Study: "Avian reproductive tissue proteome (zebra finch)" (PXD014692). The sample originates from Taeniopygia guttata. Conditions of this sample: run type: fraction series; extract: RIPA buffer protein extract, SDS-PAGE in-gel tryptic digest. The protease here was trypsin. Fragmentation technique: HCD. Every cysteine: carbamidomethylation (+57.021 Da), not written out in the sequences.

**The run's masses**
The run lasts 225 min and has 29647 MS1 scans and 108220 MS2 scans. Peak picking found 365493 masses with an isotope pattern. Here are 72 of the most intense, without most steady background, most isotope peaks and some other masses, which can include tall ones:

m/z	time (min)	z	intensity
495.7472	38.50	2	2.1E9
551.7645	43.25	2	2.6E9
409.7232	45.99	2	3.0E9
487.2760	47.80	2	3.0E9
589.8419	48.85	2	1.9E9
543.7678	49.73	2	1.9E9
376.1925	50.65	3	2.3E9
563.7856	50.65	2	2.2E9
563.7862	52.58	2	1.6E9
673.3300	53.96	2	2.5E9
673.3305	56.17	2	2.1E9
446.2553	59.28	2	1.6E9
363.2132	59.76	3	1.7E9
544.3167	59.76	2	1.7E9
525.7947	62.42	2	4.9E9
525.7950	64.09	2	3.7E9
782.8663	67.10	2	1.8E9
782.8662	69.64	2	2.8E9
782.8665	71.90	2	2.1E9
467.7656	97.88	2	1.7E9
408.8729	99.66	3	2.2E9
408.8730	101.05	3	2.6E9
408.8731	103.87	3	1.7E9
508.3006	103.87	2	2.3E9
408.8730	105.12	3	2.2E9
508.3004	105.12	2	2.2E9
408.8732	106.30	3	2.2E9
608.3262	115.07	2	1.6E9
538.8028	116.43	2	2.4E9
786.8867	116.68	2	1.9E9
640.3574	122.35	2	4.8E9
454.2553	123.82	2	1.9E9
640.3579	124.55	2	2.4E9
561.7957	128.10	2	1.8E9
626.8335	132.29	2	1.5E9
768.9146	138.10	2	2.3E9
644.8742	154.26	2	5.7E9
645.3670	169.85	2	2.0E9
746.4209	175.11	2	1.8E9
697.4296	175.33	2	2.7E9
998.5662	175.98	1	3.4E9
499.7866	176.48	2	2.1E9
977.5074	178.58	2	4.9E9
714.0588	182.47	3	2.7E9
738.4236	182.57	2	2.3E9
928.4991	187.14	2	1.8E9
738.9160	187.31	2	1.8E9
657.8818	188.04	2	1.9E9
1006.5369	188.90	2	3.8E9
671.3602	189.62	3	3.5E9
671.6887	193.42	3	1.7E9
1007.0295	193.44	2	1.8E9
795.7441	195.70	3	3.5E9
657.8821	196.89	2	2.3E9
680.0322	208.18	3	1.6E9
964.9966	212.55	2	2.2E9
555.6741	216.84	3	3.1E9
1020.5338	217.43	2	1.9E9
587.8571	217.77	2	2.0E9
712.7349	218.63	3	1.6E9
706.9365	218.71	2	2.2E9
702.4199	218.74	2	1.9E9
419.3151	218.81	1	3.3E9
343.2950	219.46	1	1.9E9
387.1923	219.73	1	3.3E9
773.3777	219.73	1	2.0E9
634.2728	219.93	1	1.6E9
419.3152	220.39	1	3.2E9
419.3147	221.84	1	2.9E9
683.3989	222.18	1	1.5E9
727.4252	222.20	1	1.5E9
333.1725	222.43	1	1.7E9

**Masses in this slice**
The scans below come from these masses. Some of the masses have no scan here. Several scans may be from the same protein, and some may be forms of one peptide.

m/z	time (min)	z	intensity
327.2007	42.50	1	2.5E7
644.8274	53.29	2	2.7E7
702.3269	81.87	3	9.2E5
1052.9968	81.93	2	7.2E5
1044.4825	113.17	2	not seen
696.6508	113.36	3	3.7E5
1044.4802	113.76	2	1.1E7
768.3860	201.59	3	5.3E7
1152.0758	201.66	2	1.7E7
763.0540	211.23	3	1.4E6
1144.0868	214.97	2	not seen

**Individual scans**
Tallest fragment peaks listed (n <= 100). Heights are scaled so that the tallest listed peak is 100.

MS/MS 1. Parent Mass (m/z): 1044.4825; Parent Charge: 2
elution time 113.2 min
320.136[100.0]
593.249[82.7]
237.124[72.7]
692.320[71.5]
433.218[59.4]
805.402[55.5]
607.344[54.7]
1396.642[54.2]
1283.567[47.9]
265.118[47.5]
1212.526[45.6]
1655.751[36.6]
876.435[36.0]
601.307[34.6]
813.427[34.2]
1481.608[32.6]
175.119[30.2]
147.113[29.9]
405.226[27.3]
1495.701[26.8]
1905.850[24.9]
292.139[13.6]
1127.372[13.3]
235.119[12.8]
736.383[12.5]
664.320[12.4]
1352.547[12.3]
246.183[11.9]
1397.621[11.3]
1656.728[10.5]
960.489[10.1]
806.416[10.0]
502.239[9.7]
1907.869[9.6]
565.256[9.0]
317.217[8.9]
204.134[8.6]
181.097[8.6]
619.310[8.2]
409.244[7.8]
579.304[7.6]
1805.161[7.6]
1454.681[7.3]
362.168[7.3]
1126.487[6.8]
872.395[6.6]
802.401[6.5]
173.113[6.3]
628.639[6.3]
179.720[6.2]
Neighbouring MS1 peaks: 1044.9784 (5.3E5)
Peaks accounted for: y1 +K = 147.113 | y2 +V = 246.183 | y3 +Y = 409.244 | y5 +PT = 607.344 | y6 +E = 736.383 | y10 = 1212.526 | y11 +A = 1283.567 | y12 +L = 1396.642 | y13 +V = 1495.701 | y14 +C = 1655.751 | y16 +HL = 1905.850 | b3 +(-17.03)-QAH = 320.136 | b4 +L = 433.218 | b5 +C = 593.249 | b6 +V = 692.320 | b7 +L = 805.402 | b8 +A = 876.435 | b12 = 1352.547 | b13 +E = 1481.608 | a3 = 292.139 | a4 = 405.226 | a5 = 565.256 | a6 = 664.320 | internal TY-CO = 237.124 | internal TY = 265.118 | internal PTY = 362.168
Proposed sequence: (-17.03)-QAHLCVLASNCDEPTYVK (confident, 99%)
From: 40S ribosomal protein S12 (RPS12, A0A674H4V8)

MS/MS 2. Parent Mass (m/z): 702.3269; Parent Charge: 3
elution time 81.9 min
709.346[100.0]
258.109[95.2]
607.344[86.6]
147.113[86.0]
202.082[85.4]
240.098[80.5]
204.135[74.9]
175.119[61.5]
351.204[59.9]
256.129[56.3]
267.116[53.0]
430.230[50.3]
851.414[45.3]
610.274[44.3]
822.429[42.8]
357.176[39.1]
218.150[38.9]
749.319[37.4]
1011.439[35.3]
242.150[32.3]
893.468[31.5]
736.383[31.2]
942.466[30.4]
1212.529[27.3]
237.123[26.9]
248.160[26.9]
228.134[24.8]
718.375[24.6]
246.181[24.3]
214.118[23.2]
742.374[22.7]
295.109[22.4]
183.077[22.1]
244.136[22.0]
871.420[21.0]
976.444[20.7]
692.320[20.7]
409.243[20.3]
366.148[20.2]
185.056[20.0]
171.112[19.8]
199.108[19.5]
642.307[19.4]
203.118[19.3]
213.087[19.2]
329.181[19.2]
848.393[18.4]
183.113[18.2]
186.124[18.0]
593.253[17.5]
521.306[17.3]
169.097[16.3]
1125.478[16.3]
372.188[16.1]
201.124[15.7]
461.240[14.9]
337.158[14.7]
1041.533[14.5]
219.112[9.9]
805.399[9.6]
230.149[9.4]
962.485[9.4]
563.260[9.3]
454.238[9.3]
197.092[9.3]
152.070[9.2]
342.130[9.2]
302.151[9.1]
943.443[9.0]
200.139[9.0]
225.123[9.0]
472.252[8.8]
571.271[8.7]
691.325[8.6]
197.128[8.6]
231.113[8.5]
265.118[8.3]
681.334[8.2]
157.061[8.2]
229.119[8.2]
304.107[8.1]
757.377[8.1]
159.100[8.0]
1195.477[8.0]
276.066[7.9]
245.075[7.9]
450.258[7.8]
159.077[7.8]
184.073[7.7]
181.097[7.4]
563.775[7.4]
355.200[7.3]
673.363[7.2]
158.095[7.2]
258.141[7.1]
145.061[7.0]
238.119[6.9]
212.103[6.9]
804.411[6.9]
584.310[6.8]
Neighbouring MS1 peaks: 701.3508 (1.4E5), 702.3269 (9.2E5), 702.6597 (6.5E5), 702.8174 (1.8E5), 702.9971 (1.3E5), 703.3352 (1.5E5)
Against scan 1, this peptide measures about 17.01 Da heavier. Shared peaks include that scan's y1, y2, y3, y5, y6 and y10. Shifted by that mass: scan 1's b7 to 822.429.
Peaks accounted for: y1 +K = 147.113 | y2 +V = 246.181 | y3 +Y = 409.243 | y5 +PT = 607.344 | y6 +E = 736.383 | y7 +D = 851.414 | y8 +C = 1011.439 | y9 +N = 1125.478 | y10 +S = 1212.529 | b3 +QAH = 337.158 | b5 +LC = 610.274 | b6 +V = 709.346 | b7 +L = 822.429 | b8 +A = 893.468 | y6-H2O = 718.375 | y10-NH3 = 1195.477 | b2-NH3 = 183.077 | b5-NH3 = 593.253 | b6-H2O = 691.325 | b6-NH3 = 692.320 | b7-H2O = 804.411 | b7-NH3 = 805.399 | b9-H2O = 962.485 | internal DEP = 342.130 | internal PTYV = 461.240
Proposed sequence: QAHLCVLASNCDEPTYVK (probable, 90%)
From: 40S ribosomal protein S12 (RPS12, A0A674H4V8)

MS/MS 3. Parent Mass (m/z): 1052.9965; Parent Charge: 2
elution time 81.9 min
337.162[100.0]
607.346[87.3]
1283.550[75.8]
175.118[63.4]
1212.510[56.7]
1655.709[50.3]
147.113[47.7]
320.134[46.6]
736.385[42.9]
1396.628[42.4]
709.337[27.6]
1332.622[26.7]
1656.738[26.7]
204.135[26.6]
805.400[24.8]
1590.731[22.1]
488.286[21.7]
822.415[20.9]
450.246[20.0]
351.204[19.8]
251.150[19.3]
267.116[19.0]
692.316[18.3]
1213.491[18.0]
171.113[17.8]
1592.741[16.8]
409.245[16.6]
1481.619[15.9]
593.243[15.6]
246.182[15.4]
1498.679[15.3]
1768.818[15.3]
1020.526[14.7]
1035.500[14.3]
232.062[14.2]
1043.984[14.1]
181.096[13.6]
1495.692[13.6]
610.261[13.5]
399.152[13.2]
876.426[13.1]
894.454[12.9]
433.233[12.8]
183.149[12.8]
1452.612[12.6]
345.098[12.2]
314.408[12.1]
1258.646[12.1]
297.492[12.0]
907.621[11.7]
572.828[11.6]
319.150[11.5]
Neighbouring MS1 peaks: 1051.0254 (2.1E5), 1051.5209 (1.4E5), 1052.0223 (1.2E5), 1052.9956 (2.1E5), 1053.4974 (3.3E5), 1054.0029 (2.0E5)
Same neutral mass as scan 2, in a different charge state and at about the same time. Shared peaks include that scan's b6, b7, y1, y2, y3, y5, y6 and y10.
Peaks accounted for: y1 +K = 147.113 | y2 +V = 246.182 | y3 +Y = 409.245 | y5 +PT = 607.346 | y6 +E = 736.385 | y10 = 1212.510 | y11 +A = 1283.550 | y12 +L = 1396.628 | y13 +V = 1495.692 | y14 +C = 1655.709 | y15 +L = 1768.818 | b3 +QAH = 337.162 | b4 +L = 450.246 | b6 +CV = 709.337 | b7 +L = 822.415 | b3-H2O = 319.150 | b3-NH3 = 320.134 | b5-NH3 = 593.243 | b6-NH3 = 692.316 | b7-NH3 = 805.400 | b8-NH3 = 876.426 | b13-NH3 = 1481.619 | precursor-H2O^2+ = 1043.984 | internal HL = 251.150
Proposed sequence: QAHLCVLASNCDEPTYVK (confident, 99%)
From: 40S ribosomal protein S12 (RPS12, A0A674H4V8)

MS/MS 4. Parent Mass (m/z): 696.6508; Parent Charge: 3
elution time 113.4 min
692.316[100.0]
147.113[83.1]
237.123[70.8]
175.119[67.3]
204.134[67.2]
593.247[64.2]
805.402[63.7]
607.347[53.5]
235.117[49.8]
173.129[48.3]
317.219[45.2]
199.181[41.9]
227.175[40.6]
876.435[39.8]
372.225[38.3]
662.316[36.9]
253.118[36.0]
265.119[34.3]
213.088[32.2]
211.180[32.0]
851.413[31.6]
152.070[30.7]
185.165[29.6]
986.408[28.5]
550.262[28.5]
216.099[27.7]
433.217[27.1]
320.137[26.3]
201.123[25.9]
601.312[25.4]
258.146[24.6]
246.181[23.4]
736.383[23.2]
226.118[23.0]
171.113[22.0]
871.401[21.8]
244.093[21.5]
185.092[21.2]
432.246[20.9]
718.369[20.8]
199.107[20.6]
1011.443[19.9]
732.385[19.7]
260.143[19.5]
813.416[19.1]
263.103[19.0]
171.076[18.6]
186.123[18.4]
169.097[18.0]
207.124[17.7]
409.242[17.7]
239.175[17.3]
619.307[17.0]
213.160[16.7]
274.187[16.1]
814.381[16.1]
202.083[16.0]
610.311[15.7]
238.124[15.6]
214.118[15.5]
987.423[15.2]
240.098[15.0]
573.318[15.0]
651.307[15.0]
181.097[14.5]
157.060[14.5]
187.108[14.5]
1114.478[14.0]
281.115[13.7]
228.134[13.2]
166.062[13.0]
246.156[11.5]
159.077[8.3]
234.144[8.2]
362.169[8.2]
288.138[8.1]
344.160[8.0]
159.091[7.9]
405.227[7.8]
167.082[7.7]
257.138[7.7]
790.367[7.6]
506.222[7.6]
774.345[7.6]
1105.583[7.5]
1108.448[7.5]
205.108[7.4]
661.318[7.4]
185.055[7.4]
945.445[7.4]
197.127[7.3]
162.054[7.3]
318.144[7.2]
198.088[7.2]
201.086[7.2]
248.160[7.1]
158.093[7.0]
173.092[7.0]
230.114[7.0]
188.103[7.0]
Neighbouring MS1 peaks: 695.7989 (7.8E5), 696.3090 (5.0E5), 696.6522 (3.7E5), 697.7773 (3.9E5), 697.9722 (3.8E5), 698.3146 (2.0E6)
Same neutral mass as scan 1, in a different charge state and at about the same time. Recurring here: scan 1's b6, b7, b8, y1, y2, y3, y5 and y6.
Peaks accounted for: y1 +K = 147.113 | y2 +V = 246.181 | y3 +Y = 409.242 | y5 +PT = 607.347 | y6 +E = 736.383 | y7 +D = 851.413 | y8 +C = 1011.443 | y8^2+ = 506.222 | b3 +(-17.03)-QAH = 320.137 | b4 +L = 433.217 | b5 +C = 593.247 | b6 +V = 692.316 | b7 +L = 805.402 | b8 +A = 876.435 | y6-H2O = 718.369 | y9-NH3 = 1108.448 | b9-H2O = 945.445 | internal PTY-H2O = 344.160 | internal PTY = 362.169
Proposed sequence: (-17.03)-QAHLCVLASNCDEPTYVK (probable, 90%)
From: 40S ribosomal protein S12 (RPS12, A0A674H4V8)

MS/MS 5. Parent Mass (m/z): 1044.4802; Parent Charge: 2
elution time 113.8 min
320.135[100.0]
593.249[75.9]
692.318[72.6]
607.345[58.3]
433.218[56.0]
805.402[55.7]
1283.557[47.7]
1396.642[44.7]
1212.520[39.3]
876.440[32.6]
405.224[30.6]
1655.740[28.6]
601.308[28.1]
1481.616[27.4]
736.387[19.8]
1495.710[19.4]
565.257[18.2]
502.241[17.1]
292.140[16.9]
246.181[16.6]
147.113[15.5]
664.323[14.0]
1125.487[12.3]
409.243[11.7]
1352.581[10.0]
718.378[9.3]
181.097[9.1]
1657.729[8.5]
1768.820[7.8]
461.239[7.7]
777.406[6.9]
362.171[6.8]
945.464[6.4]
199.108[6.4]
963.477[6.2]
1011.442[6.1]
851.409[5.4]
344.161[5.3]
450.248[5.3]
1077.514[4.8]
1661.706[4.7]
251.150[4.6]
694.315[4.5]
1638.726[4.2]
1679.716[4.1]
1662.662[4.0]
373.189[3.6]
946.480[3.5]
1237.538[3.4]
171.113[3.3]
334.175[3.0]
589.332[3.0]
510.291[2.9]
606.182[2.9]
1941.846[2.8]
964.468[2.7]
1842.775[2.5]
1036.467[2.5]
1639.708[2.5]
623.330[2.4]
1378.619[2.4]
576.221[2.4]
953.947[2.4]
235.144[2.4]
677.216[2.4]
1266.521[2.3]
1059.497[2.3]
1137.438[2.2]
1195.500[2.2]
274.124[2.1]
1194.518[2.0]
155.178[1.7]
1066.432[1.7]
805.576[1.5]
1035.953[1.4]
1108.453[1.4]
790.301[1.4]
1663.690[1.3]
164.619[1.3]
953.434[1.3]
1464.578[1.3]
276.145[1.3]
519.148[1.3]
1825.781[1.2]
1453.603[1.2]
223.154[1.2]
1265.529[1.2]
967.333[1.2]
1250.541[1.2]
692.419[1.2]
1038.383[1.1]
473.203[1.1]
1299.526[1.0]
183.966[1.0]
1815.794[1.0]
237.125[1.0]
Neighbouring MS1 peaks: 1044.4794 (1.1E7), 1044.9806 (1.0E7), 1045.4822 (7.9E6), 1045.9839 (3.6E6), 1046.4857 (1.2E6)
Same precursor as scan 1. Recurring here: that scan's y3, y5, y6, y10, y11, y12, y13 and y14.
Peaks accounted for: y1 +K = 147.113 | y2 +V = 246.181 | y3 +Y = 409.243 | y4 +T = 510.291 | y5 +P = 607.345 | y6 +E = 736.387 | y7 +D = 851.409 | y8 +C = 1011.442 | y9 +N = 1125.487 | y10 +S = 1212.520 | y11 +A = 1283.557 | y12 +L = 1396.642 | y13 +V = 1495.710 | y14 +C = 1655.740 | y15 +L = 1768.820 | b3 +(-17.03)-QAH = 320.135 | b4 +L = 433.218 | b5 +C = 593.249 | b6 +V = 692.318 | b7 +L = 805.402 | b8 +A = 876.440 | b9 +S = 963.477 | b10 +N = 1077.514 | b11 +C = 1237.538 | b12 +D = 1352.581 | b13 +E = 1481.616 | b15 +PT = 1679.716 | b16 +Y = 1842.775 | b17 +V = 1941.846 | y5-H2O = 589.332 | y6-H2O = 718.378 | y9-NH3 = 1108.453 | y10-H2O = 1194.518 | y10-NH3 = 1195.500 | y11-NH3 = 1266.521 | y12-H2O = 1378.619 | y14-NH3 = 1638.726 | b5-NH3 = 576.221 | b9-H2O = 945.464 | b10-H2O = 1059.497 | b13-NH3 = 1464.578 | b15-H2O = 1661.706 | a3 = 292.140 | a4 = 405.224 | a5 = 565.257 | a6 = 664.323 | a7 = 777.406 | internal PT-CO = 171.113 | internal PT-H2O = 181.097 | internal PT = 199.108 | internal HL-CO = 223.154 | internal HL = 251.150 | internal LC = 274.124 | internal PTY-H2O = 344.161 | internal PTY = 362.171 | internal LCV = 373.189 | internal PTYV = 461.239 | internal NCDE = 519.148
Proposed sequence: (-17.03)-QAHLCVLASNCDEPTYVK (confident, 99%)
From: 40S ribosomal protein S12 (RPS12, A0A674H4V8)

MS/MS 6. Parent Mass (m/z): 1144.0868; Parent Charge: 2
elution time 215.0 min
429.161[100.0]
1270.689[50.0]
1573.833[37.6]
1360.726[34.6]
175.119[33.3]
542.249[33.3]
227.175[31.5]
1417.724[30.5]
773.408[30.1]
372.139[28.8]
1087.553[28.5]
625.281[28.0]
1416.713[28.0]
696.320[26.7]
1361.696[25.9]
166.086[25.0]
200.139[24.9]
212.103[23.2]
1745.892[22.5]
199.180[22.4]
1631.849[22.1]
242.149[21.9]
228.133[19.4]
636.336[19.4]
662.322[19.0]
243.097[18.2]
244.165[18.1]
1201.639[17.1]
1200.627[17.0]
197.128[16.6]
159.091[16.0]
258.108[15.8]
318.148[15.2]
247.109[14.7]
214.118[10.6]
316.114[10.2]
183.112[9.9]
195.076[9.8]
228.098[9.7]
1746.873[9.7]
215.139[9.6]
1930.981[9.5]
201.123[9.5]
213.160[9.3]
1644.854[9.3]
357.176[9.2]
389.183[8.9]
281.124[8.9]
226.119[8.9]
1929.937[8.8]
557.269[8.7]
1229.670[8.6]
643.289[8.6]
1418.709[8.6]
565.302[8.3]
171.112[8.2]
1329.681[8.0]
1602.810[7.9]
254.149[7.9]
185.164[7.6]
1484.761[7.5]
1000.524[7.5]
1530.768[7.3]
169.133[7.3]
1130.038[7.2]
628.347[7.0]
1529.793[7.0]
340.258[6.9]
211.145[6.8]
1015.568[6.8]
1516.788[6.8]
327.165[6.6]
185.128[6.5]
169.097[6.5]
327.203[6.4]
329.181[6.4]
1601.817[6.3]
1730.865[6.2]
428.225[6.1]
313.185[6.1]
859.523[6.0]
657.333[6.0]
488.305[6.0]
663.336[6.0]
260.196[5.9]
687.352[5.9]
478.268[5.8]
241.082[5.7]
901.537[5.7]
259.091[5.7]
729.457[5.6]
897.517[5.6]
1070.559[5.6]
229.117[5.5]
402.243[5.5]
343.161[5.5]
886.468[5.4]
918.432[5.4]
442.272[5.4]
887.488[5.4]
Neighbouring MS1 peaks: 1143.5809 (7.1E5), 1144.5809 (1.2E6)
Peaks accounted for: y2 +LK = 260.196 | y4 +EV = 488.305 | y6 +LQ = 729.457 | y8 +TA = 901.537 | y9 +N = 1015.568 | y11 +DV = 1229.670 | y12 +M = 1360.726 | y14 +GV = 1516.788 | y15 +G = 1573.833 | y16 +A = 1644.854 | y17 +T = 1745.892 | y21^2+ = 1087.553 | b2 +(+42.01)-AE = 243.097 | b3 +E = 372.139 | b4 +G = 429.161 | b5 +I = 542.249 | b6 +T = 643.289 | b6-H2O = 625.281 | b7-H2O = 696.320 | internal GGV = 214.118 | internal ALQ = 313.185 | internal EEG = 316.114 | internal QEV = 357.176
Proposed sequence: (+42.01)-AEEGITAGGVMDVNTALQEVLK (probable, 90%)
From: 40S ribosomal protein S12 (RPS12, A0A674H4V8)

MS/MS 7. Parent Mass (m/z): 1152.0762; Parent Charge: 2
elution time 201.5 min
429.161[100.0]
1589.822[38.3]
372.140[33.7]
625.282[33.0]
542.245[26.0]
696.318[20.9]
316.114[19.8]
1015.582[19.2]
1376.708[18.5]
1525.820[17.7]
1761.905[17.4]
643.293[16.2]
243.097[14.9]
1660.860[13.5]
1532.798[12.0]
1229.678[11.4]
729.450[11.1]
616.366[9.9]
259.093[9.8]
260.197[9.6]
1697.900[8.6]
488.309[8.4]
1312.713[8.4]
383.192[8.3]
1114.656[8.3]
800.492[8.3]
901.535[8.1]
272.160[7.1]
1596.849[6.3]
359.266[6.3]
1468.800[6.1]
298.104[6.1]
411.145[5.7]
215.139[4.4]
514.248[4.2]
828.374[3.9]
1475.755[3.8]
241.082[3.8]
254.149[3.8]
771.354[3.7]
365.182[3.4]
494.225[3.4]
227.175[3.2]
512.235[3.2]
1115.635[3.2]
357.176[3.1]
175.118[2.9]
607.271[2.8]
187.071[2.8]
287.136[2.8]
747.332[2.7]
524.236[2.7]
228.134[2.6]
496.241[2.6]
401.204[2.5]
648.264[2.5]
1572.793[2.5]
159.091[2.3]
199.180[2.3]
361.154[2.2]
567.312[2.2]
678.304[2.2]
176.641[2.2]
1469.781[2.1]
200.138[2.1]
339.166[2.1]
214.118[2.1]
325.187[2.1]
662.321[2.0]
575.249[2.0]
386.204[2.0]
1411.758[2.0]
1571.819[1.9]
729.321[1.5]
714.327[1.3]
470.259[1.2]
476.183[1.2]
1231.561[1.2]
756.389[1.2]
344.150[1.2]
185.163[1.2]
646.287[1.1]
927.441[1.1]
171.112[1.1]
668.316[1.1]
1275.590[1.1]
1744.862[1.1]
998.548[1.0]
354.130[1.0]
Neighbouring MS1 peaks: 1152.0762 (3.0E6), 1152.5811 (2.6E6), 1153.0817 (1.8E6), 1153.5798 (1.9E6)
Relative to scan 6, this peptide measures about 15.98 Da heavier. Recurring here: scan 6's b5, b6, y2, y4, y6, y8, y9 and y11. Moved by the same mass: scan 6's y12 to 1376.708, y14 to 1532.798, y15 to 1589.822, y16 to 1660.860, y17 to 1761.905.
Peaks accounted for: y2 +LK = 260.197 | y3 +V = 359.266 | y4 +E = 488.309 | y5 +Q = 616.366 | y6 +L = 729.450 | y7 +A = 800.492 | y8 +T = 901.535 | y9 +N = 1015.582 | y10 +V = 1114.656 | y11 +D = 1229.678 | y12 +M(+15.99) = 1376.708 | y14 +GV = 1532.798 | y15 +G = 1589.822 | y16 +A = 1660.860 | y17 +T = 1761.905 | b2 +(+42.01)-AE = 243.097 | b3 +E = 372.140 | b4 +G = 429.161 | b5 +I = 542.245 | b6 +T = 643.293 | b7 +A = 714.327 | b8 +G = 771.354 | b9 +G = 828.374 | b10 +V = 927.441 | y9-NH3 = 998.548 | y12-CH4SO = 1312.713 | y14-CH4SO = 1468.800 | y15-CH4SO = 1525.820 | y15-H2O = 1571.819 | y15-NH3 = 1572.793 | y16-CH4SO = 1596.849 | y17-CH4SO = 1697.900 | b3-H2O = 354.130 | b5-H2O = 524.236 | b6-H2O = 625.282 | b7-H2O = 696.318 | a5 = 514.248 | internal GI = 171.112 | internal EG = 187.071 | internal VN = 214.118 | internal IT = 215.139 | internal EE-H2O = 241.082 | internal GIT-H2O = 254.149 | internal EE = 259.093 | internal GIT = 272.160 | internal NTA = 287.136 | internal EEG-H2O = 298.104 | internal EEG = 316.114 | internal QEV-H2O = 339.166 | internal QEV = 357.176 | internal GGVM(+15.99) = 361.154 | internal VNTA = 386.204 | internal EGIT = 401.204 | internal LQEV = 470.259 | internal M(+15.99)DVN = 476.183
Proposed sequence: (+42.01)-AEEGITAGGVM(+15.99)DVNTALQEVLK (confident, 99%)
From: 40S ribosomal protein S12 (RPS12, A0A674H4V8)

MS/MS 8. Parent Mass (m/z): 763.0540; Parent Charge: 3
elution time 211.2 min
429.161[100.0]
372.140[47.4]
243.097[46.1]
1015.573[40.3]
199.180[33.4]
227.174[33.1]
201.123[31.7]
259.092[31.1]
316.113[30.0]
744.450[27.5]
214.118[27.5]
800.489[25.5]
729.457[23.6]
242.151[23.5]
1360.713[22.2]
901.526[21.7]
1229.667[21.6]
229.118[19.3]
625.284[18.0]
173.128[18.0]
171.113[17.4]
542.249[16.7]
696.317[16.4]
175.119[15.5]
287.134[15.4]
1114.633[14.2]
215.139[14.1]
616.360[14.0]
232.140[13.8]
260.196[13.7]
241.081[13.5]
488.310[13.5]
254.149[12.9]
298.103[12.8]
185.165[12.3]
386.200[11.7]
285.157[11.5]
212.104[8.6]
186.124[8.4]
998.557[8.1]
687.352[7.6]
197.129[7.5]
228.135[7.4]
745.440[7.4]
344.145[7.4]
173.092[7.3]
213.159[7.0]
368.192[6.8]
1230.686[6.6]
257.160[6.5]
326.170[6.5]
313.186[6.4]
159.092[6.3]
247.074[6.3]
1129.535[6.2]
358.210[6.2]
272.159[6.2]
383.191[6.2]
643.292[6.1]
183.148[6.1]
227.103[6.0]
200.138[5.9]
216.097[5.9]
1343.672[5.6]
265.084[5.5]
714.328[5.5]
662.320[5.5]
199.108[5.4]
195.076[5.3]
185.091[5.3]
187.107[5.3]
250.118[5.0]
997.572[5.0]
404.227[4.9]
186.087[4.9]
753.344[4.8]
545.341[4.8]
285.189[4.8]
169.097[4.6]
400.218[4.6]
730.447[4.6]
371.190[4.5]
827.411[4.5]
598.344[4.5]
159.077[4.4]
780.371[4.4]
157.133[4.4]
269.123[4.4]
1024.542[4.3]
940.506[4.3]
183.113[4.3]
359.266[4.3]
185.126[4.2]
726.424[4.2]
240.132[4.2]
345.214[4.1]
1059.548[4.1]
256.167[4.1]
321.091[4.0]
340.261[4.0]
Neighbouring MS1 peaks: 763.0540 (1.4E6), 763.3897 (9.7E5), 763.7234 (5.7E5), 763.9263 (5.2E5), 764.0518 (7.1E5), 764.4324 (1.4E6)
The same neutral mass as scan 6, in a different charge state, but 4 min earlier. Shared peaks include scan 6's b6, y2, y4, y6, y8, y9, y11 and y12.
Peaks accounted for: y2 +LK = 260.196 | y3 +V = 359.266 | y4 +E = 488.310 | y5 +Q = 616.360 | y6 +L = 729.457 | y7 +A = 800.489 | y8 +T = 901.526 | y9 +N = 1015.573 | y10 +V = 1114.633 | y11 +D = 1229.667 | y12 +M = 1360.713 | b2 +(+42.01)-AE = 243.097 | b3 +E = 372.140 | b4 +G = 429.161 | b5 +I = 542.249 | b6 +T = 643.292 | b7 +A = 714.328 | y5-H2O = 598.344 | y9-H2O = 997.572 | y9-NH3 = 998.557 | y12-NH3 = 1343.672 | b6-H2O = 625.284 | b7-H2O = 696.317 | b8-H2O = 753.344 | a3 = 344.145 | internal AL-CO = 157.133 | internal GI = 171.113 | internal TA = 173.092 | internal AL = 185.126 | internal VL-CO = 185.165 | internal AGG = 186.087 | internal VN-CO = 186.124 | internal IT-H2O = 197.129 | internal EV-CO = 201.123 | internal VL = 213.159 | internal VN = 214.118 | internal IT = 215.139 | internal NT = 216.097 | internal EV = 229.118 | internal EE-H2O = 241.081 | internal LQ = 242.151 | internal MD = 247.074 | internal GIT-H2O = 254.149 | internal EE = 259.092 | internal NTA-H2O = 269.123 | internal GIT = 272.159 | internal AGGV = 285.157 | internal NTA = 287.134 | internal EEG-H2O = 298.103 | internal ALQ = 313.186 | internal EEG = 316.113 | internal LQE = 371.190 | internal VNTA = 386.200 | internal NTAL = 400.218
Proposed sequence: (+42.01)-AEEGITAGGVMDVNTALQEVLK (confident, 99%)
From: 40S ribosomal protein S12 (RPS12, A0A674H4V8)

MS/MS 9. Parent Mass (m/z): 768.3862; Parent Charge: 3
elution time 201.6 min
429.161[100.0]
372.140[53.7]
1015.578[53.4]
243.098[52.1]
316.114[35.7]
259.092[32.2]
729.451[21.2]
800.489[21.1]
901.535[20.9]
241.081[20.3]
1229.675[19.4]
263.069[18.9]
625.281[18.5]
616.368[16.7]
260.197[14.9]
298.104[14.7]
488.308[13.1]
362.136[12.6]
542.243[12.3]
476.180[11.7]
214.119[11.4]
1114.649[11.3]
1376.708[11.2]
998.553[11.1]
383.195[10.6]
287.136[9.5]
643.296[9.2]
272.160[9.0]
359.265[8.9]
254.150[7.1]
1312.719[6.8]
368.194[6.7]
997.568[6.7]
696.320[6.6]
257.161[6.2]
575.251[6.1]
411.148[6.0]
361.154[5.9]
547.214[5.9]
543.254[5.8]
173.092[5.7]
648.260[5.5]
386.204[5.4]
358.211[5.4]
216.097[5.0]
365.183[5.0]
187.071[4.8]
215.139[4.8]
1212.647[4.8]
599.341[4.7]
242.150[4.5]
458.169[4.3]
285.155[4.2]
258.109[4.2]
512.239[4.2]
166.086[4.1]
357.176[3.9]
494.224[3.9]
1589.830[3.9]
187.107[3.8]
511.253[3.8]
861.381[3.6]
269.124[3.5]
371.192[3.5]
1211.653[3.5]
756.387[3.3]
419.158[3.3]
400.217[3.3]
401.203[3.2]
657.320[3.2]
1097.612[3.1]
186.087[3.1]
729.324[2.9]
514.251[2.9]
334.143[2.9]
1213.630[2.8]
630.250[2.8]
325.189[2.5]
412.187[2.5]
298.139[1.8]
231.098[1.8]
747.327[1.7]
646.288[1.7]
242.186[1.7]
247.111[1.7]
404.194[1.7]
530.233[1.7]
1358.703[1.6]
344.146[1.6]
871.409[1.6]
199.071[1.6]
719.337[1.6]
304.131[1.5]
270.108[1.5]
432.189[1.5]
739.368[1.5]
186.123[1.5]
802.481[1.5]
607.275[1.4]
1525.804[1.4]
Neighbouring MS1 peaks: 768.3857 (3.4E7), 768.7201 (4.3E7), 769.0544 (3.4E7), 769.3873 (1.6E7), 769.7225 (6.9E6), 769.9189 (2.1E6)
Same neutral mass as scan 7, in a different charge state and at about the same time. The peaks in common include scan 7's y6, y7, y8, y9, y10, y11, y12 and y15.
Peaks accounted for: y2 +LK = 260.197 | y3 +V = 359.265 | y4 +E = 488.308 | y5 +Q = 616.368 | y6 +L = 729.451 | y7 +A = 800.489 | y8 +T = 901.535 | y9 +N = 1015.578 | y10 +V = 1114.649 | y11 +D = 1229.675 | y12 +M(+15.99) = 1376.708 | y15 +GGV = 1589.830 | b2 +(+42.01)-AE = 243.098 | b3 +E = 372.140 | b4 +G = 429.161 | b5 +I = 542.243 | b6 +T = 643.296 | y2-H2O = 242.186 | y5-NH3 = 599.341 | y9-H2O = 997.568 | y9-NH3 = 998.553 | y10-NH3 = 1097.612 | y11-H2O = 1211.653 | y11-NH3 = 1212.647 | y12-CH4SO = 1312.719 | y12-H2O = 1358.703 | b4-H2O = 411.148 | b6-H2O = 625.281 | b7-H2O = 696.320 | a3 = 344.146 | a5 = 514.251 | internal TA = 173.092 | internal AGG = 186.087 | internal VN-CO = 186.123 | internal EG = 187.071 | internal VN = 214.119 | internal IT = 215.139 | internal NT = 216.097 | internal EE-CO = 231.098 | internal EE-H2O = 241.081 | internal LQ = 242.150 | internal VM(+15.99) = 247.111 | internal GIT-H2O = 254.150 | internal QE = 258.109 | internal EE = 259.092 | internal M(+15.99)D = 263.069 | internal NTA-H2O = 269.124 | internal GIT = 272.160 | internal AGGV = 285.155 | internal NTA = 287.136 | internal EEG-H2O = 298.104 | internal GVM(+15.99) = 304.131 | internal EEG = 316.114 | internal QEV = 357.176 | internal GGVM(+15.99) = 361.154 | internal VM(+15.99)D = 362.136 | internal LQE = 371.192 | internal VNTA = 386.204 | internal NTAL = 400.217 | internal EGIT = 401.203 | internal GVM(+15.99)D = 419.158 | internal M(+15.99)DVN = 476.180
Proposed sequence: (+42.01)-AEEGITAGGVM(+15.99)DVNTALQEVLK (confident, 99%)
From: 40S ribosomal protein S12 (RPS12, A0A674H4V8)

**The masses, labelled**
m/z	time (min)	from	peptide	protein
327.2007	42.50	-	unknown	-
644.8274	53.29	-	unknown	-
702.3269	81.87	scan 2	QAHLCVLASNCDEPTYVK	RPS12
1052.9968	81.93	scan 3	QAHLCVLASNCDEPTYVK	RPS12
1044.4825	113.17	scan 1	(-17.03)-QAHLCVLASNCDEPTYVK	RPS12
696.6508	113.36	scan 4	(-17.03)-QAHLCVLASNCDEPTYVK	RPS12
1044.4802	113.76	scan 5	(-17.03)-QAHLCVLASNCDEPTYVK	RPS12
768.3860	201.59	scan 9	(+42.01)-AEEGITAGGVM(+15.99)DVNTALQEVLK	RPS12
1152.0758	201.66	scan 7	(+42.01)-AEEGITAGGVM(+15.99)DVNTALQEVLK	RPS12
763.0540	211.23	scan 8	(+42.01)-AEEGITAGGVMDVNTALQEVLK	RPS12
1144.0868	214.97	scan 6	(+42.01)-AEEGITAGGVMDVNTALQEVLK	RPS12

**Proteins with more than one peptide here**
- Scans 1, 2, 3, 4, 5, 6, 7, 8 and 9: 2 peptides of 40S ribosomal protein S12 (RPS12, A0A674H4V8). These scans cover residues 147-168 and 191-208 of its 277 residues.